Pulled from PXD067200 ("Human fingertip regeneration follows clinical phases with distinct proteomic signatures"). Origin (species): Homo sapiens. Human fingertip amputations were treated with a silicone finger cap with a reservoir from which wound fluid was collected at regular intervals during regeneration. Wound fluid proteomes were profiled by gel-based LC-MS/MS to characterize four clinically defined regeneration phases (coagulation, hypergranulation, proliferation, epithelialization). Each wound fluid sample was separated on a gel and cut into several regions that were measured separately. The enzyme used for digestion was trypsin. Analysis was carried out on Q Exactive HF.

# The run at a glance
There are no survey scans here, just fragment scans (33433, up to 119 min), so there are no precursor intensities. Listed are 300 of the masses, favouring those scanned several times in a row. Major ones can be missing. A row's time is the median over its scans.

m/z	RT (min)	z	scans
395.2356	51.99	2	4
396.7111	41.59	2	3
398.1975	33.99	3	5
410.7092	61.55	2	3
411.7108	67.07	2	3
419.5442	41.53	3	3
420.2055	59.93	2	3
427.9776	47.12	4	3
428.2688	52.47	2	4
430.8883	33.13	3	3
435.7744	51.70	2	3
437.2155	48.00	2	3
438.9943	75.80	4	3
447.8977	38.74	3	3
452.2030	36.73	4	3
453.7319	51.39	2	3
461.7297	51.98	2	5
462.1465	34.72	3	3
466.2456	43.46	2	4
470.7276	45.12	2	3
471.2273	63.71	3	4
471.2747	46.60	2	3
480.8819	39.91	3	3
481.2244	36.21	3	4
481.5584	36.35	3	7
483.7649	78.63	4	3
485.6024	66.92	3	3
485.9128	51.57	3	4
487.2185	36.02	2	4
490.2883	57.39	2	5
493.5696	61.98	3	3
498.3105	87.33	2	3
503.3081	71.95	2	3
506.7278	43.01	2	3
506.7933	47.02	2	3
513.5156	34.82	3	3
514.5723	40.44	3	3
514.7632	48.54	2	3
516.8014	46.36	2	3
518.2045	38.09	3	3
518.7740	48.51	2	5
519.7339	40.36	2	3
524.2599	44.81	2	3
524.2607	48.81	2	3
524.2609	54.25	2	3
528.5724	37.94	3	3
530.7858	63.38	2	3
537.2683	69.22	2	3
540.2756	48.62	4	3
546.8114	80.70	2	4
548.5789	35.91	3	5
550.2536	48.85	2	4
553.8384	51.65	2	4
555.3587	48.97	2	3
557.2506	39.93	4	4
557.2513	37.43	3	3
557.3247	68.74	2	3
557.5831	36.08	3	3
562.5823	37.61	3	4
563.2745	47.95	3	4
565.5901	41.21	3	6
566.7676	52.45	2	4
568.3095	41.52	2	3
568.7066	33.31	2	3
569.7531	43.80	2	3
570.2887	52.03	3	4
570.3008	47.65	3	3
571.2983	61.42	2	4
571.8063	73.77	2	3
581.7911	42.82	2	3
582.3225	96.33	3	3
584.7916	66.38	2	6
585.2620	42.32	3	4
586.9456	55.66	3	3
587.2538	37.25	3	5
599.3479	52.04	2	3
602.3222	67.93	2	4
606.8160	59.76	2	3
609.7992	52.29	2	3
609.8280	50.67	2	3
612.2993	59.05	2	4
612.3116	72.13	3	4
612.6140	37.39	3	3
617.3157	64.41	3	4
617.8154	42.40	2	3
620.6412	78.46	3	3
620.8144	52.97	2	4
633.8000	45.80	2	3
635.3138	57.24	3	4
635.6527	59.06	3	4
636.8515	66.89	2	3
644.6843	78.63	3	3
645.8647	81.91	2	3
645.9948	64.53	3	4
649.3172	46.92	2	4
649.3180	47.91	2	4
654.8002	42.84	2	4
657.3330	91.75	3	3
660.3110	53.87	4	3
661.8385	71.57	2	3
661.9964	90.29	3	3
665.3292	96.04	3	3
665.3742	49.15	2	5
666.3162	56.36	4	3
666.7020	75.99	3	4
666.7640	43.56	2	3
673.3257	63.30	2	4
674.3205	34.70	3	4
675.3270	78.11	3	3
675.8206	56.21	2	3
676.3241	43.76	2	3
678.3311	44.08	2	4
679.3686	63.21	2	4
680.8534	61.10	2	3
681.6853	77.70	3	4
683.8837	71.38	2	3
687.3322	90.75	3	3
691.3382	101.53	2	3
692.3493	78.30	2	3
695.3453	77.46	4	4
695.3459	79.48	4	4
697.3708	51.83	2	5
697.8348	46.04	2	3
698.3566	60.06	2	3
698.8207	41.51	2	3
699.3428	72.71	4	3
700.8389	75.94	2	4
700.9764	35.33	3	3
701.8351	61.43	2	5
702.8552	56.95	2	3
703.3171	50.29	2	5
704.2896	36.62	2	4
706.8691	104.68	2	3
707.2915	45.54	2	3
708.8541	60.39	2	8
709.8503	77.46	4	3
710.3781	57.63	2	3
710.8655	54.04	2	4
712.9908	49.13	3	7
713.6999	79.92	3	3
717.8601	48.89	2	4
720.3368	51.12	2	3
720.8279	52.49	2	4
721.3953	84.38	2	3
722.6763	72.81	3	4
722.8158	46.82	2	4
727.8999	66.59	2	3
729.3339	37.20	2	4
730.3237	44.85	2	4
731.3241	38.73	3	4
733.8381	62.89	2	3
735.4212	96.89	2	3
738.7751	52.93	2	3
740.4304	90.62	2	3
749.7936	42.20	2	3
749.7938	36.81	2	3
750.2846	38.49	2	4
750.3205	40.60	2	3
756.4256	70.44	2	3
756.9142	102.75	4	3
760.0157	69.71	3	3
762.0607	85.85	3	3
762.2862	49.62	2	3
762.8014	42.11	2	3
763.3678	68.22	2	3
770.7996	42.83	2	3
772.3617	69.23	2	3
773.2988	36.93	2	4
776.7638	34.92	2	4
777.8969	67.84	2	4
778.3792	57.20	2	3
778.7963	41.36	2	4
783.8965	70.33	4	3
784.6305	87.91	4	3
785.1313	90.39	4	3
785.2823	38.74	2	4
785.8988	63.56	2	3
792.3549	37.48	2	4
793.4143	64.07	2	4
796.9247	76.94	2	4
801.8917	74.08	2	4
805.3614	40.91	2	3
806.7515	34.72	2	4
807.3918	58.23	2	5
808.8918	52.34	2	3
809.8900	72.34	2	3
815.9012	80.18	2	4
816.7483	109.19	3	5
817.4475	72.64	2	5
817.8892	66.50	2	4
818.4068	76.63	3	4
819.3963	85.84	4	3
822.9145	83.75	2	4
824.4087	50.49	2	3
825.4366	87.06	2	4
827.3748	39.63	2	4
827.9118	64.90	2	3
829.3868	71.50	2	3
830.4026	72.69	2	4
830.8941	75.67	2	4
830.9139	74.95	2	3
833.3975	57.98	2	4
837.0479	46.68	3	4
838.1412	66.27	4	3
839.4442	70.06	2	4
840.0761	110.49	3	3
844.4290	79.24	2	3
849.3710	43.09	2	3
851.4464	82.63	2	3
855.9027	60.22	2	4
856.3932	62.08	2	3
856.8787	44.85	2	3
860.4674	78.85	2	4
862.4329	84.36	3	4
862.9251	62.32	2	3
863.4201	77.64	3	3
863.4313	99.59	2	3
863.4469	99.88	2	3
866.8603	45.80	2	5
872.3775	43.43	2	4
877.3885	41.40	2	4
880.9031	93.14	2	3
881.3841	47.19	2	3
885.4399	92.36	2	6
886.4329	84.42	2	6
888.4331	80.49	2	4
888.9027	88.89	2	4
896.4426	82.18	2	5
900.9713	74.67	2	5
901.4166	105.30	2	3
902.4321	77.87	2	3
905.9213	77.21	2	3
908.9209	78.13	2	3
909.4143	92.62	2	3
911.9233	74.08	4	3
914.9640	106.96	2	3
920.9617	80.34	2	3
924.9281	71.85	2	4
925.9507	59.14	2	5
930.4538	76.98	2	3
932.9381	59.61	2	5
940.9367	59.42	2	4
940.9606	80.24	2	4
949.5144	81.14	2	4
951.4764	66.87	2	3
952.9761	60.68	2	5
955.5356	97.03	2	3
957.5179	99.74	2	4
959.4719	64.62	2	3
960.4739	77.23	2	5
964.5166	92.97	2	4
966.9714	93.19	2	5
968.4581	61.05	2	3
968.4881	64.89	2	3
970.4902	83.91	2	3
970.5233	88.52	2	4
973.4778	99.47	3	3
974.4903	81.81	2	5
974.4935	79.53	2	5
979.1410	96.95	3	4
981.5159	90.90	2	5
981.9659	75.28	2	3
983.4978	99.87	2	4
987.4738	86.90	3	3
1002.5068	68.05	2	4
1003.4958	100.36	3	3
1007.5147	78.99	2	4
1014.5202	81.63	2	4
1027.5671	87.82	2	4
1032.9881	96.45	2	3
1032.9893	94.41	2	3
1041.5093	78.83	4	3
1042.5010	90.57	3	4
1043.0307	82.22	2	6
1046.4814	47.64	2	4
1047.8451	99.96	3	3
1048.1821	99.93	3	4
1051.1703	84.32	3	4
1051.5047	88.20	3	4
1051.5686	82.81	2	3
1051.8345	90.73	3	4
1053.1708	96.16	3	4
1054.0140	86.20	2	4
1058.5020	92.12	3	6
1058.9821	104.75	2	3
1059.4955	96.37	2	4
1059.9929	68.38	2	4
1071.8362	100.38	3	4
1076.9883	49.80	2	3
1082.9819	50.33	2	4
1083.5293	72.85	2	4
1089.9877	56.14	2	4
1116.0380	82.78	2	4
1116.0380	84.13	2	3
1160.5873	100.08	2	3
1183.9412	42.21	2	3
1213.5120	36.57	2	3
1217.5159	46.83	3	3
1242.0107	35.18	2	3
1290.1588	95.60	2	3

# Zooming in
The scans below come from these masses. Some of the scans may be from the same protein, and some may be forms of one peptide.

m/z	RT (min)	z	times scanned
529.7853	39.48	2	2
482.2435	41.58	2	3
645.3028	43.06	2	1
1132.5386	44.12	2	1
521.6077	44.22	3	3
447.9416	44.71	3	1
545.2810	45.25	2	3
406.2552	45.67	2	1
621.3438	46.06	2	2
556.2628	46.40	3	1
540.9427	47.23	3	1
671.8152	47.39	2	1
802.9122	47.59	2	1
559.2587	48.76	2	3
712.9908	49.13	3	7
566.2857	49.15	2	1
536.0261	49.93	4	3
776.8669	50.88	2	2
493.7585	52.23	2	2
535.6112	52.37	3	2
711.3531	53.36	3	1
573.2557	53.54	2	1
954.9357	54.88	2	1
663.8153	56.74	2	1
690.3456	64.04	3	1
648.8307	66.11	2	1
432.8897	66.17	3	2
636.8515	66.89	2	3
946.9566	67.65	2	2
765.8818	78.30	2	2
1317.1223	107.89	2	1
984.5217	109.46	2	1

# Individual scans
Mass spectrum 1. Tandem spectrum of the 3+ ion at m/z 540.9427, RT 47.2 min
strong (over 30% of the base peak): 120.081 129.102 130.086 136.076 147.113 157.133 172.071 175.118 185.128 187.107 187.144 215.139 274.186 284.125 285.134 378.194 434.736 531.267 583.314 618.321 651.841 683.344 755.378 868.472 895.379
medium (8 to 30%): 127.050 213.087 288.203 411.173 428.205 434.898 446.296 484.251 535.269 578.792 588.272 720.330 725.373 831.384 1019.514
Matches:
#1 GNFHAVYRDDLK(cm)K [0.40]
#2 none of these [0.60]
Peak annotations: 120.08 = immonium F, 129.10 = y1-H2O, 130.09 = y1-NH3, 136.08 = immonium Y, 147.11 = y1, 172.07 = b2, 215.14 = y3-NH3^2, 434.90 = y10^3, 446.30 = y3, 535.27 = parent-NH3^3, 583.31 = y9^2, 588.27 = b10^2, 651.84 = y10^2, 725.37 = y11^2

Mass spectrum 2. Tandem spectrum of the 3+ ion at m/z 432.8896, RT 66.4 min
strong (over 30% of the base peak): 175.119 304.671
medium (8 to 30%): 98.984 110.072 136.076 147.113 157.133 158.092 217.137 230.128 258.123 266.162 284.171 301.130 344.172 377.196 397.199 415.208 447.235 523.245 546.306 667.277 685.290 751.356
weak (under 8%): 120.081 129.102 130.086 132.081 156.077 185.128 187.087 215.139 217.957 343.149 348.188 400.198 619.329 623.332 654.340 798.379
Matches:
#1 ALNSIIDVYHK plus an aluminium ion in place of three protons (+23.958 Da), site not determined [0.90]
Peak annotations: 110.07 = immonium H, 129.10 = y1-H2O, 130.09 = y1-NH3, 136.08 = immonium Y, 147.11 = y1, 157.13 = a2, 185.13 = b2, 266.16 = y2-H2O, 284.17 = y2, 343.15 = y5^2, 400.20 = int VYH, 447.24 = y3, 546.31 = y4, 667.28 = y5-H2O, 685.29 = y5, 751.36 = b7, 798.38 = y6

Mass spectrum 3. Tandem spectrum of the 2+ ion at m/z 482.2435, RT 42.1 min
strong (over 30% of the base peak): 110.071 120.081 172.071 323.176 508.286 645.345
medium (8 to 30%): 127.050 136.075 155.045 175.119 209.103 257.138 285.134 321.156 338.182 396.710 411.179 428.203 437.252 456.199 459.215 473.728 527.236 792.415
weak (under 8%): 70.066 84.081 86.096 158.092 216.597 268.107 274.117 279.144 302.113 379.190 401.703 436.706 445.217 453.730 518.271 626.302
Matches:
#1 GNFHAVYR [0.99]
Peak annotations: 110.07 = immonium H, 120.08 = immonium F, 136.08 = immonium Y, 155.05 = b2-NH3, 158.09 = y1-NH3, 172.07 = b2, 175.12 = y1, 209.10 = int HA, 257.14 = int FH-CO, 285.13 = int FH, 302.11 = b3-NH3, 321.16 = y2-NH3, 323.18 = y5^2, 338.18 = y2, 396.71 = y6^2, 428.20 = a4, 437.25 = y3, 445.22 = y7-NH3^2, 453.73 = y7^2, 456.20 = b4, 473.73 = parent-NH3^2, 508.29 = y4, 527.24 = b5, 626.30 = b6, 645.35 = y5, 792.42 = y6

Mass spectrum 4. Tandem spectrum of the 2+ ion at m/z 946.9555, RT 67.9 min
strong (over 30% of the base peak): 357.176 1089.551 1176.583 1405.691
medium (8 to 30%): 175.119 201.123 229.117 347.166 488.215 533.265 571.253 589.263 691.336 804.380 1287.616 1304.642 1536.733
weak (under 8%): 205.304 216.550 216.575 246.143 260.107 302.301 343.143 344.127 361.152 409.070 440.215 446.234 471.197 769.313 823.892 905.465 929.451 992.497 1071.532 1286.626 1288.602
Matches:
#1 DIQMTQSPSTLSASVGDR [0.99]
Peak annotations: 175.12 = y1, 201.12 = a2, 229.12 = b2, 260.11 = int QM, 343.14 = int QMT-H2O, 347.17 = y3, 357.18 = b3, 361.15 = int QMT, 446.23 = y4, 488.22 = b4, 533.27 = y5, 571.25 = b5-H2O, 589.26 = b5, 691.34 = y7, 823.89 = y16-H2O^2, 905.47 = y9, 992.50 = y10, 1071.53 = y11-H2O, 1089.55 = y11, 1176.58 = y12, 1286.63 = y13-H2O, 1287.62 = y13-NH3, 1304.64 = y13, 1405.69 = y14, 1536.73 = y15

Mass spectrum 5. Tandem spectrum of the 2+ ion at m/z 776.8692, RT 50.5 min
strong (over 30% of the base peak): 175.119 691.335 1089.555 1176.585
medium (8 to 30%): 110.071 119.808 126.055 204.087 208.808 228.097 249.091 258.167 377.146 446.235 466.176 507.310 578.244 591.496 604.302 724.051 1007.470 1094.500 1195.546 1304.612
Against scan 4, this peptide measures about 340.17 Da lighter. Shared peaks include that scan's y1, y4, y7, y11 and y12. Shifted by that mass: scan 4's b5 to 249.09 (b2 here).
Matches:
#1 M(ox)TQSPSTLSASVGDR [0.99]
Peak annotations: 175.12 = y1, 249.09 = b2, 377.15 = b3, 446.24 = y4, 604.30 = y6, 691.34 = y7, 1089.56 = y11, 1176.59 = y12

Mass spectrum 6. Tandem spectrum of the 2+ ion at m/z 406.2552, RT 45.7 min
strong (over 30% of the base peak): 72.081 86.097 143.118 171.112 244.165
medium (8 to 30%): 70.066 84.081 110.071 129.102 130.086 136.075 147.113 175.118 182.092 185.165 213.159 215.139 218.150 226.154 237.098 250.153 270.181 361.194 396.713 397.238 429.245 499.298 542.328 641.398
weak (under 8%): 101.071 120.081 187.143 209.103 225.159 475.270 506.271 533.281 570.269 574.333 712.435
Matches:
#1 GIVPNLAK [0.55]
#2 none of these [0.45]
Peak annotations: 70.07 = immonium P, 72.08 = immonium V, 84.08 = immonium K-NH3, 86.10 = immonium L/I, 129.10 = y1-H2O, 130.09 = y1-NH3, 143.12 = a2, 147.11 = y1, 171.11 = b2, 185.17 = int IV-CO, 213.16 = int IV, 218.15 = y2, 270.18 = b3, 542.33 = y5, 641.40 = y6

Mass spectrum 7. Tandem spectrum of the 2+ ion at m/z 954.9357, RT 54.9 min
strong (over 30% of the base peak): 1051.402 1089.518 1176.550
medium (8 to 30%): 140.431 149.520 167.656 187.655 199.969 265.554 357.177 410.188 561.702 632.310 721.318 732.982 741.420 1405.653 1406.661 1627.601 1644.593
Matches: unassigned

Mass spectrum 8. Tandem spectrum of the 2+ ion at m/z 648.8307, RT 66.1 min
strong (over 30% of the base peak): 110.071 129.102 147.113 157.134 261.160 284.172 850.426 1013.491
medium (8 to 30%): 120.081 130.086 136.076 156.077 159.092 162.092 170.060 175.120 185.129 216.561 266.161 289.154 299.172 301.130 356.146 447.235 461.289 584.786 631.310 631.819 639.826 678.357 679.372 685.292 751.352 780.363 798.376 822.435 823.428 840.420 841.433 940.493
The same neutral mass as scan 2, at another charge and at about the same time. The peaks in common include scan 2's b2, b7, y1, y2, y3, y5 and y6.
Matches:
#1 ALNSIIDVYHK with an aluminium ion in place of three protons (+23.958 Da); the site is not settled [0.90]
Peak annotations: 110.07 = immonium H, 129.10 = y1-H2O, 130.09 = y1-NH3, 136.08 = immonium Y, 147.11 = y1, 157.13 = a2, 185.13 = b2, 266.16 = y2-H2O, 284.17 = y2, 299.17 = b3, 301.13 = int YH, 447.24 = y3, 639.83 = parent-H2O^2, 685.29 = y5, 751.35 = b7, 780.36 = y6-H2O, 798.38 = y6, 822.44 = a8, 850.43 = b8, 1013.49 = b9

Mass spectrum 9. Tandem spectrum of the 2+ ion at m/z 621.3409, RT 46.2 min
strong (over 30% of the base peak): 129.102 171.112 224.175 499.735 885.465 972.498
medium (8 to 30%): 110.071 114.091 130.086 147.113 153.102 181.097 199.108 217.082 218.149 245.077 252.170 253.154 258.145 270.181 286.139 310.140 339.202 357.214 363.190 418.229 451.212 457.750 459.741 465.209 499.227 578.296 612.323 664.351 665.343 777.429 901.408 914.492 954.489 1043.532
Matches:
#1 (ac)-VKSPELQAEAK [0.75]
#2 VK(ac)SPELQAEAK [0.10]
The fragments leave the site open.
Peak annotations (best match): 114.09 = a1, 129.10 = y1-H2O, 130.09 = y1-NH3, 147.11 = y1, 218.15 = y2, 252.17 = b2-H2O, 253.15 = b2-NH3, 270.18 = b2, 339.20 = b3-H2O, 357.21 = b3, 418.23 = y4, 885.47 = y8, 954.49 = y9-H2O, 972.50 = y9

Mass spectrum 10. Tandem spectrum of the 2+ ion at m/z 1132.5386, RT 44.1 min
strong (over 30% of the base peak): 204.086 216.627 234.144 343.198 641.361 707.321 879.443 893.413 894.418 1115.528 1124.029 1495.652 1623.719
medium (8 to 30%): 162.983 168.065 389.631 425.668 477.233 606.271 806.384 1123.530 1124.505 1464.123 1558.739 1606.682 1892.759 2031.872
Matches:
#1 KVDNALQSGNSQESVTEQDSK [0.90]
Peak annotations: 234.14 = y2, 343.20 = b3, 477.23 = y4, 606.27 = y5, 641.36 = b6, 707.32 = y6, 806.38 = y7, 893.41 = y8, 894.42 = b17^2, 1123.53 = parent-H2O^2, 1124.03 = parent-NH3^2, 1495.65 = y14, 1606.68 = y15-NH3, 1623.72 = y15

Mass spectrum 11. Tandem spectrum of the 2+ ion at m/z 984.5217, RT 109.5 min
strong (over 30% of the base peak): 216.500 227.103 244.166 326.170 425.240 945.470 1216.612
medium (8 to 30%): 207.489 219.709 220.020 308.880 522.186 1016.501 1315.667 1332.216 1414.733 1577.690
Matches:
#1 DIPEVVVSLAWDESLAPK [0.90]
Peak annotations: 227.10 = int PE, 244.17 = y2, 326.17 = b3, 425.24 = int PEVV, 945.47 = y8, 1016.50 = y9, 1216.61 = y11, 1315.67 = y12, 1414.73 = y13

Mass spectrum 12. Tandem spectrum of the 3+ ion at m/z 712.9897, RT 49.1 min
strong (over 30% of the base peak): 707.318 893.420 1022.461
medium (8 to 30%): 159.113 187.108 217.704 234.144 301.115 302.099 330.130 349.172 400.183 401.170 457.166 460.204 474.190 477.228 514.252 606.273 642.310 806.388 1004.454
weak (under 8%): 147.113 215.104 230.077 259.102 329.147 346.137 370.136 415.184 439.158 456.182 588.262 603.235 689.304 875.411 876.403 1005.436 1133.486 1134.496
Against scan 10, this peptide measures about 127.12 Da lighter. Shared peaks include scan 10's y2, y4, y5, y6, y7 and y8. Shifted by that mass: that scan's b6 to 514.25 (b5 here).
Matches:
#1 VDN(deam)ALQSGNSQESVTEQDSK [0.80]
#2 VDNALQ(deam)SGNSQESVTEQDSK [0.05]
The fragments leave the site open.
Peak annotations (best match): 147.11 = y1, 187.11 = a2, 215.10 = b2, 234.14 = y2, 259.10 = int SGN, 302.10 = int DN(deam)A, 330.13 = b3, 346.14 = int SGNS, 349.17 = y3, 401.17 = b4, 415.18 = int DN(deam)AL, 460.20 = y4-NH3, 477.23 = y4, 514.25 = b5, 588.26 = y5-H2O, 606.27 = y5, 642.31 = b6, 689.30 = y6-H2O, 707.32 = y6, 806.39 = y7, 875.41 = y8-H2O, 876.40 = y8-NH3, 893.42 = y8, 1004.45 = y9-H2O, 1005.44 = y9-NH3, 1022.46 = y9, 1133.49 = y10-NH3, 1134.50 = y10-NH3 isotope

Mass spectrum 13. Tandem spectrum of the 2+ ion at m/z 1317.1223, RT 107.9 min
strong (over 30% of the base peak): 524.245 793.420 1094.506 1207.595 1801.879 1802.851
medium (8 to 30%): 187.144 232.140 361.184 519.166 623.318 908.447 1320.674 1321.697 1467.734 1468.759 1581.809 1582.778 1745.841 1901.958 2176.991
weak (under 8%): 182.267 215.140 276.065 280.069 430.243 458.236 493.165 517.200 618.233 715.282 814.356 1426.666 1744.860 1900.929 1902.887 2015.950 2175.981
Matches:
#1 TLGWC(cam)DVGYNFLIGEDGLVYEGR [0.99]
Peak annotations: 187.14 = a2, 215.14 = b2, 232.14 = y2, 276.07 = int C(cam)D, 361.18 = y3, 430.24 = a4, 458.24 = b4, 519.17 = int GWC(cam)D, 524.25 = y4, 623.32 = y5, 715.28 = b6-H2O, 793.42 = y7, 814.36 = b7-H2O, 908.45 = y8, 1094.51 = y10, 1207.60 = y11, 1320.67 = y12, 1426.67 = b12, 1467.73 = y13, 1581.81 = y14, 1744.86 = y15, 1801.88 = y16, 1900.93 = y17, 2015.95 = y18, 2175.98 = y19, 2176.99 = y19 isotope

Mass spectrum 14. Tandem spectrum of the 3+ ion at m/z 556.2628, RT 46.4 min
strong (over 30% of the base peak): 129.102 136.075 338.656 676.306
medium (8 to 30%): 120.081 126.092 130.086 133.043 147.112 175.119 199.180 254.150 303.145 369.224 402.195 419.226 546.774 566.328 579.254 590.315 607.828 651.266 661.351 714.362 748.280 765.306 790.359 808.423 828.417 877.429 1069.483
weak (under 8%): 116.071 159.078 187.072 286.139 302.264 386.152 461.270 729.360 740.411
Matches:
#1 LIKDDEYNPC(cam)QGSK [0.90]
Peak annotations: 129.10 = y1-H2O, 130.09 = y1-NH3, 133.04 = immonium C(cam), 136.08 = immonium Y, 147.11 = y1, 199.18 = a2, 338.66 = y6^2, 402.20 = y4-NH3, 419.23 = y4, 579.25 = y5, 676.31 = y6, 714.36 = b6, 877.43 = b7

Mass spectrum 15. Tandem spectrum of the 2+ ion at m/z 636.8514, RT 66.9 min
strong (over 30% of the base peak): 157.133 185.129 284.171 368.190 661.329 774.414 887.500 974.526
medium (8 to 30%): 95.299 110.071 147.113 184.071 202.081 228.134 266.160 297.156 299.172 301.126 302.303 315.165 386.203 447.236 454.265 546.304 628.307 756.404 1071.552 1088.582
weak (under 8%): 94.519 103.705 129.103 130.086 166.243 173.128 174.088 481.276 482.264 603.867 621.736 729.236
Against scan 8, the neutral mass is about 23.96 Da lighter. The peaks in common include scan 8's b2, b3, y1, y2 and y3. Moved by the same mass: scan 8's y5 to 661.33, y6 to 774.41.
Matches:
#1 ALNSIIDVYHK [0.99]
Peak annotations: 110.07 = immonium H, 129.10 = y1-H2O, 130.09 = y1-NH3, 147.11 = y1, 157.13 = a2, 174.09 = int NS-CO, 184.07 = int NS-H2O, 185.13 = b2, 202.08 = int NS, 228.13 = int LN, 266.16 = y2-H2O, 284.17 = y2, 297.16 = int LNS-H2O, 299.17 = b3, 315.17 = int LNS, 368.19 = b4-H2O, 386.20 = b4, 447.24 = y3, 481.28 = b5-H2O, 482.26 = b5-NH3, 546.30 = y4, 661.33 = y5, 756.40 = y6-H2O, 774.41 = y6, 887.50 = y7, 974.53 = y8, 1071.55 = y9-NH3, 1088.58 = y9

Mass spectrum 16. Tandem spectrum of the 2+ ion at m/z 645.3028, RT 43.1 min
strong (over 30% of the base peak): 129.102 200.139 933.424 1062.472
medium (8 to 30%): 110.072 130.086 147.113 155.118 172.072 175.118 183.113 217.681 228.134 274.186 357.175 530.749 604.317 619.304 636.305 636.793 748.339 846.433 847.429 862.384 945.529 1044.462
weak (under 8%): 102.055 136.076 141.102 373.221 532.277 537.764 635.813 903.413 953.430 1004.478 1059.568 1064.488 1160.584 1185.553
Matches:
#1 NIEANESEEVR [0.99]
Peak annotations: 102.06 = immonium E, 175.12 = y1, 200.14 = a2, 228.13 = b2, 274.19 = y2, 357.18 = b3, 532.28 = y4, 619.30 = y5, 636.31 = parent-H2O^2, 636.79 = parent-NH3^2, 748.34 = y6, 862.38 = y7, 933.42 = y8, 1044.46 = y9-H2O, 1062.47 = y9

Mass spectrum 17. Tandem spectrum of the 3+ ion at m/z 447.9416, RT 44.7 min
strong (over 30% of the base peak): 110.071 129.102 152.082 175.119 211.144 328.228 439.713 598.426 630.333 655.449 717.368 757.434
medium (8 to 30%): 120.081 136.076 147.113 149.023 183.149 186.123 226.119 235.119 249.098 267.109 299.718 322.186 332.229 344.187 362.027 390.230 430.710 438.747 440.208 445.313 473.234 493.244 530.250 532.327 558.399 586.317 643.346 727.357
Matches:
#1 SKEQLTPLIK(cam)K [0.90]
Peak annotations: 129.10 = y1-H2O, 147.11 = y1, 328.23 = y5^2, 332.23 = y2, 344.19 = b6^2, 445.31 = y3, 473.23 = b4, 558.40 = y4, 586.32 = b5, 655.45 = y5

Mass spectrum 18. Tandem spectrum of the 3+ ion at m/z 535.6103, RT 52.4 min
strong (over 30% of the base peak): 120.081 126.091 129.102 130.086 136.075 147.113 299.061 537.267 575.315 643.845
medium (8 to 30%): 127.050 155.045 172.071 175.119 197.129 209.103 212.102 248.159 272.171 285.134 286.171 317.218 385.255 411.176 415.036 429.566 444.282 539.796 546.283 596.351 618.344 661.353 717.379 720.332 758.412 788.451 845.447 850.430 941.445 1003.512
Against scan 3, this peptide measures about 641.34 Da heavier. The peaks in common include scan 3's b2. Shifted by that mass, divided by the ion's charge: scan 3's y5^2 to 643.85 (y10^2 here), y6^2 to 717.38 (y11^2 here).
Matches:
#1 GNFHAVYRDDLK(ac)K [0.80]
#2 none of these [0.20]
Peak annotations: 120.08 = immonium F, 126.09 = immonium K(ac)-NH3, 129.10 = y1-H2O, 130.09 = y1-NH3, 136.08 = immonium Y, 147.11 = y1, 155.05 = b2-NH3, 172.07 = b2, 209.10 = int HA, 285.13 = int FH, 317.22 = y2, 429.57 = y10^3, 539.80 = y8^2, 575.32 = y9^2, 643.85 = y10^2, 717.38 = y11^2

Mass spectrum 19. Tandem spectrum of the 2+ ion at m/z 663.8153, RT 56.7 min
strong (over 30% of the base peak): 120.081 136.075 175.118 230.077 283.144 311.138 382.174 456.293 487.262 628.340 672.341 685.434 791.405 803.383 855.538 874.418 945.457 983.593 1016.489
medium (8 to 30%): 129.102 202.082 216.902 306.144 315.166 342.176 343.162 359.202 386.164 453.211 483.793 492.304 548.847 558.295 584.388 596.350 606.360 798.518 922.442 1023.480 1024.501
Matches:
#1 FYAAAMNAGAPSR [0.99]
Peak annotations: 120.08 = immonium F, 136.08 = immonium Y, 175.12 = y1, 283.14 = a2, 306.14 = int YAA, 311.14 = b2, 342.18 = y3-NH3, 359.20 = y3, 382.17 = b3, 453.21 = b4, 487.26 = y5, 558.30 = y6, 672.34 = y7, 803.38 = y8, 874.42 = y9, 945.46 = y10, 1016.49 = y11

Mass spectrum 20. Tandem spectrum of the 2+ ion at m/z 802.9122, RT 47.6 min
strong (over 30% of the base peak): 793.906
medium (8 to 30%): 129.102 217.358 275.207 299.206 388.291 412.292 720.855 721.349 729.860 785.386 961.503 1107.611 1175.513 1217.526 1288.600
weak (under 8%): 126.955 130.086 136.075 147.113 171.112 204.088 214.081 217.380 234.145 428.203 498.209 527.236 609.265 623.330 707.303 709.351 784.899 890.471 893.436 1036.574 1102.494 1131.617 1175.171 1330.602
Matches:
#1 (ac)-GNFHAVYRDDLKK [0.80]
#2 none of these [0.20]
Peak annotations: 129.10 = y1-H2O, 130.09 = y1-NH3, 136.08 = immonium Y, 147.11 = y1, 171.11 = int AV, 214.08 = b2, 275.21 = y2, 388.29 = y3, 498.21 = b4, 609.27 = b10^2, 720.86 = b12-H2O^2, 721.35 = b12-NH3^2, 729.86 = b12^2, 793.91 = parent-H2O^2, 1036.57 = y8, 1102.49 = b9, 1107.61 = y9, 1217.53 = b10, 1330.60 = b11

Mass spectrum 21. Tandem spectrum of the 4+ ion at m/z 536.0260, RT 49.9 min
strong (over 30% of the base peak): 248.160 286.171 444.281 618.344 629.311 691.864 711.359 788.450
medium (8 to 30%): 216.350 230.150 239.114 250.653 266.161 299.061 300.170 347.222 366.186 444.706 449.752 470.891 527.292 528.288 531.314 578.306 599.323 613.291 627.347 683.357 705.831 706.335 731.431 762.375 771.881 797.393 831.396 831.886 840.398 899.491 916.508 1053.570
Matches:
#1 HKVYAC(cam)EVTHQGLSSPVTK [0.99]
Peak annotations: 230.15 = y2-H2O, 239.11 = int TH, 248.16 = y2, 266.16 = b2, 300.17 = b5^2, 444.28 = y4, 444.71 = b7^2, 449.75 = y9-H2O^2, 470.89 = b12^3, 527.29 = y10^2, 528.29 = b4, 531.31 = y5, 599.32 = b5, 613.29 = b10^2, 618.34 = y6, 627.35 = y12^2, 683.36 = y13-NH3^2, 691.86 = y13^2, 705.83 = b12^2, 706.34 = b12^2 isotope, 731.43 = y7, 762.38 = b13^2, 771.88 = y14^2, 788.45 = y8, 840.40 = b15-H2O^2, 899.49 = y9-NH3, 916.51 = y9, 1053.57 = y10

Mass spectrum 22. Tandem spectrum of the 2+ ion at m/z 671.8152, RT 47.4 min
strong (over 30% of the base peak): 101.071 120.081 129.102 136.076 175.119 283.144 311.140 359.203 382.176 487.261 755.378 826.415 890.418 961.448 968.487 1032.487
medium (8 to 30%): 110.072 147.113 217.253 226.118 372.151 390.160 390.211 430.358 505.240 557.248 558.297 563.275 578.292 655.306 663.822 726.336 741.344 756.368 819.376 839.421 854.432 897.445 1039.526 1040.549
Against scan 19, the neutral mass is about 16.00 Da heavier. Recurring here: scan 19's b2, b3, y1, y3, y5 and y6. Moved by the same mass: scan 19's y8 to 819.38, y9 to 890.42, y10 to 961.45, y11 to 1032.49.
Matches:
#1 FYAAAM(ox)NAGAPSR [0.99]
Peak annotations: 120.08 = immonium F, 136.08 = immonium Y, 175.12 = y1, 226.12 = int GAP, 283.14 = a2, 311.14 = b2, 359.20 = y3, 382.18 = b3, 487.26 = y5, 558.30 = y6, 755.38 = y8-CH4SO, 819.38 = y8, 826.42 = y9-CH4SO, 890.42 = y9, 961.45 = y10, 968.49 = y11-CH4SO, 1032.49 = y11

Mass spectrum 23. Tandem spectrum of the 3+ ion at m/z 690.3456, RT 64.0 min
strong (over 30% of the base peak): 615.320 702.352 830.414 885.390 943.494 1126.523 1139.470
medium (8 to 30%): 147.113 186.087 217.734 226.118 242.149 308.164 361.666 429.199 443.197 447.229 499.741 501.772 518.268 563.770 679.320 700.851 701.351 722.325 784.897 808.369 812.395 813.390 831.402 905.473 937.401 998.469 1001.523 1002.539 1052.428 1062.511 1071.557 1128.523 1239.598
Matches:
#1 SRPYM(ox)AYLQIQSPAGQSR [0.95]
Peak annotations: 186.09 = int GQ, 226.12 = int PAG, 242.15 = int LQ, 308.16 = y6^2, 361.67 = b6^2, 443.20 = b7^2, 447.23 = y4, 499.74 = b8^2, 518.27 = y5, 563.77 = b9^2, 615.32 = y6, 701.35 = y13-NH3^2, 702.35 = y7, 722.33 = b6, 812.40 = y8-H2O, 813.39 = y8-NH3, 830.41 = y8, 831.40 = b15-H2O^2, 885.39 = b7, 943.49 = y9, 998.47 = b8, 1071.56 = y10, 1126.52 = b9

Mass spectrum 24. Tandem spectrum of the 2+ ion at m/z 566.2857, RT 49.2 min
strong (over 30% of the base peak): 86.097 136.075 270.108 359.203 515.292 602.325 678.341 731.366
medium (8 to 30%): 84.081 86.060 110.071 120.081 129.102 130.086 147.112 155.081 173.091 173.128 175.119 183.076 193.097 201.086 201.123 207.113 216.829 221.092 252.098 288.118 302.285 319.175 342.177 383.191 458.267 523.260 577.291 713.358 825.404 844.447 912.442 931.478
Matches:
#1 (ac)-ASSLESGVPSR [0.90]
Peak annotations: 86.06 = a1, 86.10 = immonium L/I, 173.09 = a2, 173.13 = int SL-CO, 175.12 = y1, 183.08 = b2-H2O, 201.09 = b2, 201.12 = int SL, 270.11 = b3-H2O, 288.12 = b3, 342.18 = y3-NH3, 359.20 = y3, 383.19 = b4-H2O, 458.27 = y4, 515.29 = y5, 602.33 = y6, 713.36 = y7-H2O, 731.37 = y7, 844.45 = y8, 931.48 = y9

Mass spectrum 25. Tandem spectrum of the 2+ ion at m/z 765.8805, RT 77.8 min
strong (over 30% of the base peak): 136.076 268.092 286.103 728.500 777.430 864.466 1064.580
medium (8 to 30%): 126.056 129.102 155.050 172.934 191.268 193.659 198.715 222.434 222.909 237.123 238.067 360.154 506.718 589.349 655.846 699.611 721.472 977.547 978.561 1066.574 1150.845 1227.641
Matches:
#1 DSTYSLSSTLTLS(fo)K [0.20]
#2 DSTYSLSSTLT(fo)LSK [0.10]
#3 none of these [0.70]
The fragments leave the site open.
Peak annotations (best match): 129.10 = y1-H2O, 136.08 = immonium Y, 286.10 = b3-H2O, 589.35 = y5, 655.85 = y12-H2O^2, 777.43 = y7, 864.47 = y8, 977.55 = y9, 1064.58 = y10, 1227.64 = y11

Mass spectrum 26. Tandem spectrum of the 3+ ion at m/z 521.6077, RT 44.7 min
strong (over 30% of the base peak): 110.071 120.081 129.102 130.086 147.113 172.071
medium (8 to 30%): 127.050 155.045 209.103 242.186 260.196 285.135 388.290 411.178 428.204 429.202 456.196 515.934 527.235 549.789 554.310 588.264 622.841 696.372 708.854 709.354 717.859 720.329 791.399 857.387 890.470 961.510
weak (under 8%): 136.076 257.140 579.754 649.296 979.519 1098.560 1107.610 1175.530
Against scan 3, the neutral mass is about 599.33 Da heavier. The peaks in common include scan 3's b2, b4 and b5. Moved by the same mass, divided by the ion's charge: that scan's y4 to 1107.61 (y9 here), y5^2 to 622.84 (y10^2 here), y6^2 to 696.37 (y11^2 here).
Matches:
#1 GNFHAVYRDDLKK [0.98]
Peak annotations: 110.07 = immonium H, 120.08 = immonium F, 129.10 = y1-H2O, 130.09 = y1-NH3, 136.08 = immonium Y, 147.11 = y1, 155.05 = b2-NH3, 172.07 = b2, 209.10 = int HA, 242.19 = int LK, 257.14 = int FH-CO, 285.14 = int FH, 388.29 = y3, 428.20 = a4, 456.20 = b4, 515.93 = parent-NH3^3, 527.24 = b5, 554.31 = y9^2, 579.75 = b10-NH3^2, 588.26 = b10^2, 622.84 = y10^2, 696.37 = y11^2, 708.85 = b12^2, 709.35 = b12^2 isotope, 1107.61 = y9, 1175.53 = b10

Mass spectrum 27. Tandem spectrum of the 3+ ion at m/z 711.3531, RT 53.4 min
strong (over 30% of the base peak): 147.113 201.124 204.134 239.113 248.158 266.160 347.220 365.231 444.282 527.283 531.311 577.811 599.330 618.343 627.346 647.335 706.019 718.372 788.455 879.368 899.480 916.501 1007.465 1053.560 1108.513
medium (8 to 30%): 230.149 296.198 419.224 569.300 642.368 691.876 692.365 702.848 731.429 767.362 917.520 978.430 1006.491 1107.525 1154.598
Compared with scan 21, the neutral mass is about 9.04 Da lighter. Recurring here: scan 21's y6, y7, y8, y9, y10, y10^2, y12^2 and y13^2. Shifted by that mass, divided by the ion's charge: that scan's y14^2 to 767.36.
Matches:
#1 HKVYAC(triox)EVTHQGLSSPVTK [0.90]
Peak annotations: 147.11 = y1, 201.12 = int VT, 230.15 = y2-H2O, 239.11 = int TH, 248.16 = y2, 266.16 = b2, 347.22 = b3-H2O, 365.23 = b3, 444.28 = y4, 527.28 = y10^2, 531.31 = y5, 569.30 = y11-NH3^2, 577.81 = y11^2, 599.33 = b5, 618.34 = y6, 627.35 = y12^2, 691.88 = y13^2, 731.43 = y7, 767.36 = y14^2, 788.46 = y8, 879.37 = b7, 899.48 = y9-NH3, 916.50 = y9, 978.43 = b8, 1053.56 = y10, 1154.60 = y11

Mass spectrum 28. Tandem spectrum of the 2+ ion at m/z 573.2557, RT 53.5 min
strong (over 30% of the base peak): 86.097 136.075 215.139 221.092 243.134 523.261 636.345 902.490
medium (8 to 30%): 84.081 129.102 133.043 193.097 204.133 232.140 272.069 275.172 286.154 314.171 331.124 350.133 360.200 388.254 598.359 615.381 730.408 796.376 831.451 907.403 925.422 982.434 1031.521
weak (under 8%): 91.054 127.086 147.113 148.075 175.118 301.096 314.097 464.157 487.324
Matches:
#1 YGT(fo)C(cam)IYQGR [0.90]
Peak annotations: 86.10 = immonium L/I, 133.04 = immonium C(cam), 136.08 = immonium Y, 175.12 = y1, 193.10 = a2, 221.09 = b2, 232.14 = y2, 350.13 = b3, 360.20 = y3, 523.26 = y4, 636.35 = y5, 796.38 = y6, 907.40 = y7-H2O, 925.42 = y7, 982.43 = y8

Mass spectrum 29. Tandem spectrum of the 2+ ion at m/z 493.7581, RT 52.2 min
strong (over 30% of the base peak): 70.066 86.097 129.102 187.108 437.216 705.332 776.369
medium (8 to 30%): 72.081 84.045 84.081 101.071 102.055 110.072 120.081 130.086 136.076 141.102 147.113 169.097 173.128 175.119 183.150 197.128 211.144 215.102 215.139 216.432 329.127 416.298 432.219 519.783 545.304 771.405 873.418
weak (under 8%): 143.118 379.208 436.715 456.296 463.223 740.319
Matches:
#1 IPAC(cam)IAGER [0.99]
Peak annotations: 70.07 = immonium P, 84.05 = immonium E-H2O, 86.10 = immonium L/I, 102.06 = immonium E, 141.10 = int PA-CO, 169.10 = int PA, 175.12 = y1, 183.15 = a2, 211.14 = b2, 329.13 = int PAC(cam), 432.22 = y4, 437.22 = y8^2, 545.30 = y5, 705.33 = y6, 776.37 = y7, 873.42 = y8

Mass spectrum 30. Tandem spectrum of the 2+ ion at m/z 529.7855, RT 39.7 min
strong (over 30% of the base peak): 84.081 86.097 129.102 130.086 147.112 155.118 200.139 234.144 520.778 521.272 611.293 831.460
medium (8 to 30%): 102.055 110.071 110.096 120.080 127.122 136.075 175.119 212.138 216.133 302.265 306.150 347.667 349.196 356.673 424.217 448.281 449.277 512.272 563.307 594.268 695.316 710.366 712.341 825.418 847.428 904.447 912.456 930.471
Matches:
#1 (+26)-KGHFDTLSK [0.90]
Peak annotations: 84.08 = immonium K-NH3, 86.10 = immonium L/I, 110.07 = immonium H, 120.08 = immonium F, 127.12 = a1, 129.10 = y1-H2O, 130.09 = y1-NH3, 147.11 = y1, 155.12 = b1, 212.14 = b2, 216.13 = y2-H2O, 234.14 = y2, 306.15 = b5^2, 347.67 = b6-H2O^2, 349.20 = b3, 356.67 = b6^2, 424.22 = y7^2, 448.28 = y4, 520.78 = parent-H2O^2, 521.27 = parent-NH3^2, 563.31 = y5, 594.27 = b5-NH3, 611.29 = b5, 695.32 = b6-NH3, 710.37 = y6, 712.34 = b6, 825.42 = b7, 847.43 = y7, 904.45 = y8, 912.46 = b8

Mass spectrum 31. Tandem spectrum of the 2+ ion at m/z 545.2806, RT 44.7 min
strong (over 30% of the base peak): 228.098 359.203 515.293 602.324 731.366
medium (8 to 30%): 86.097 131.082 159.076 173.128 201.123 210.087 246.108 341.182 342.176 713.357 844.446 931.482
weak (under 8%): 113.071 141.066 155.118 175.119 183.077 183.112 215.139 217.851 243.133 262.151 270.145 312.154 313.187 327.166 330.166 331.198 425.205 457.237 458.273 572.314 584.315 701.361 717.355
Relative to scan 24, this peptide measures about 42.01 Da lighter. Shared peaks include that scan's y1, y3, y4, y5, y6, y8 and y9. Shifted by that mass: that scan's b2 to 159.08, b3 to 246.11.
Matches:
#1 ASSLESGVPSR [0.99]
Peak annotations: 86.10 = immonium L/I, 131.08 = a2, 141.07 = b2-H2O, 159.08 = b2, 173.13 = int SL-CO, 175.12 = y1, 183.11 = int SL-H2O, 201.12 = int SL, 215.14 = int LE-CO, 228.10 = b3-H2O, 243.13 = int LE, 246.11 = b3, 262.15 = y2, 312.15 = int SLE-H2O, 330.17 = int SLE, 341.18 = b4-H2O, 342.18 = y3-NH3, 359.20 = y3, 457.24 = y9-H2O^2, 458.27 = y4, 515.29 = y5, 584.32 = y6-H2O, 602.32 = y6, 844.45 = y8, 931.48 = y9

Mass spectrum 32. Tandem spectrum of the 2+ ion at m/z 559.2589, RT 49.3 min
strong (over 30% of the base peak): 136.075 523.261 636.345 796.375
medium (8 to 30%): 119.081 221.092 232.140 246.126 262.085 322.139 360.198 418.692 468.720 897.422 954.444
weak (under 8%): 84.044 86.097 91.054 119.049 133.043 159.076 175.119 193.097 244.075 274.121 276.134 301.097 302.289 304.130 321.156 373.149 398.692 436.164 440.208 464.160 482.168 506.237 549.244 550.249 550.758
Relative to scan 28, this peptide measures about 27.99 Da lighter. The peaks in common include that scan's b2, y1, y2, y3, y4, y5 and y6. Moved by the same mass: scan 28's b3 to 322.14, y7 to 897.42, y8 to 954.44.
Matches:
#1 YGTC(cam)IYQGR [0.99]
Peak annotations: 84.04 = immonium Q-NH3, 86.10 = immonium L/I, 133.04 = immonium C(cam), 136.08 = immonium Y, 159.08 = int GT, 175.12 = y1, 193.10 = a2, 221.09 = b2, 232.14 = y2, 244.08 = int TC(cam)-H2O, 246.13 = int C(cam)I-CO, 262.09 = int TC(cam), 274.12 = int C(cam)I, 304.13 = b3-H2O, 322.14 = b3, 360.20 = y3, 398.69 = y6^2, 440.21 = y7-H2O^2, 464.16 = b4-H2O, 468.72 = y8-H2O^2, 482.17 = b4, 506.24 = y4-NH3, 523.26 = y4, 550.25 = parent-H2O^2, 636.35 = y5, 796.38 = y6, 897.42 = y7, 954.44 = y8

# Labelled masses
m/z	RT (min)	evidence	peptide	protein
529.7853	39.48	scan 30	(+26)-KGHFDTLSK	S100A12
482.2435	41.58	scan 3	GNFHAVYR	S100A8
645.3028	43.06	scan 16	NIEANESEEVR	CAPNS1
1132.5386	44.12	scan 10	KVDNALQSGNSQESVTEQDSK	Immunoglobulin kappa light chain (P0DOX7) (or a close relative)
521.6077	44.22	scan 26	GNFHAVYRDDLKK	S100A8
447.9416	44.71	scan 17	SKEQLTPLIK(cam)K	APOA2
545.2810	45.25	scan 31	ASSLESGVPSR	Immunoglobulin kappa light chain (P0DOX7) (or a close relative)
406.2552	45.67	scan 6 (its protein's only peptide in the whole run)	GIVPNLAK (uncertain)	KIAA1958, if the peptide is right (rests on one peptide)
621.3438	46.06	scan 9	(ac)-VKSPELQAEAK (site uncertain)	APOA2
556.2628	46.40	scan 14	LIKDDEYNPC(cam)QGSK	FGR
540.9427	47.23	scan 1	GNFHAVYRDDLK(cm)K (only a guess)	S100A8, if the peptide is right
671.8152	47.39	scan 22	FYAAAM(ox)NAGAPSR	FOLR3
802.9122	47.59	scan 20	(ac)-GNFHAVYRDDLKK (uncertain)	S100A8, if the peptide is right
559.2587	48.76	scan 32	YGTC(cam)IYQGR	DEFA3 (or a close relative)
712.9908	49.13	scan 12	VDN(deam)ALQSGNSQESVTEQDSK (site uncertain)	Immunoglobulin kappa light chain (P0DOX7) (or a close relative)
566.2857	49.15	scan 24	(ac)-ASSLESGVPSR	Immunoglobulin kappa light chain (P0DOX7) (or a close relative)
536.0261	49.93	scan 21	HKVYAC(cam)EVTHQGLSSPVTK	Immunoglobulin kappa light chain (P0DOX7) (or a close relative)
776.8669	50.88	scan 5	M(ox)TQSPSTLSASVGDR	Immunoglobulin kappa light chain (P0DOX7) (or a close relative)
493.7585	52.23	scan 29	IPAC(cam)IAGER	DEFA3 (or a close relative)
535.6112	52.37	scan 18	GNFHAVYRDDLK(ac)K (uncertain)	S100A8, if the peptide is right
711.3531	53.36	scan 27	HKVYAC(triox)EVTHQGLSSPVTK	Immunoglobulin kappa light chain (P0DOX7) (or a close relative)
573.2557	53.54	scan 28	YGT(fo)C(cam)IYQGR	DEFA3 (or a close relative)
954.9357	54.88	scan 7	unlabelled	-
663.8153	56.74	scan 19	FYAAAMNAGAPSR	FOLR3
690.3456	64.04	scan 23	SRPYM(ox)AYLQIQSPAGQSR	CTSG
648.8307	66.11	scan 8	ALNSIIDVYHK and an aluminium ion in place of three protons (+23.958 Da), position not fixed by the fragments	S100A8
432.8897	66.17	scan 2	ALNSIIDVYHK with an aluminium ion in place of three protons (+23.958 Da); the site is not settled	S100A8
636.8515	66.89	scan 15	ALNSIIDVYHK	S100A8
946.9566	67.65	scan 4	DIQMTQSPSTLSASVGDR	Immunoglobulin kappa light chain (P0DOX7) (or a close relative)
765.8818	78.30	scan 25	DSTYSLSSTLTLS(fo)K (only a guess)	Immunoglobulin kappa light chain (P0DOX7) (or a close relative), if the peptide is right
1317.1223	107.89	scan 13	TLGWC(cam)DVGYNFLIGEDGLVYEGR	PGLYRP1
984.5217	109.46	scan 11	DIPEVVVSLAWDESLAPK	DEFA3 (or a close relative)

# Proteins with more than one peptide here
- Scans 2, 3, 8, 15 and 26: 3 peptides of Protein S100-A8 (S100A8, P05109). These scans cover residues 8-18 and 24-36 of its 93 residues. Scans 1, 18 and 20 may belong here too.
- Scans 4, 5, 10, 12, 21, 24, 27 and 31: 6 peptides of Immunoglobulin kappa light chain (P0DOX7). These scans cover residues 1-18, 51-61, 149-169 and 189-207 of its 214 residues. Each could also come from a close relative. Scan 25 may belong here too.
- Scans 9 and 17: 2 peptides of Apolipoprotein A-II (APOA2, P02652). These scans cover residues 52-62 and 68-78 of its 100 residues.
- Scans 11, 28, 29 and 32: 3 peptides of Neutrophil defensin 3 (DEFA3, P59666). These scans cover residues 39-56, 70-78 and 80-88 of its 94 residues. Each could also come from a close relative.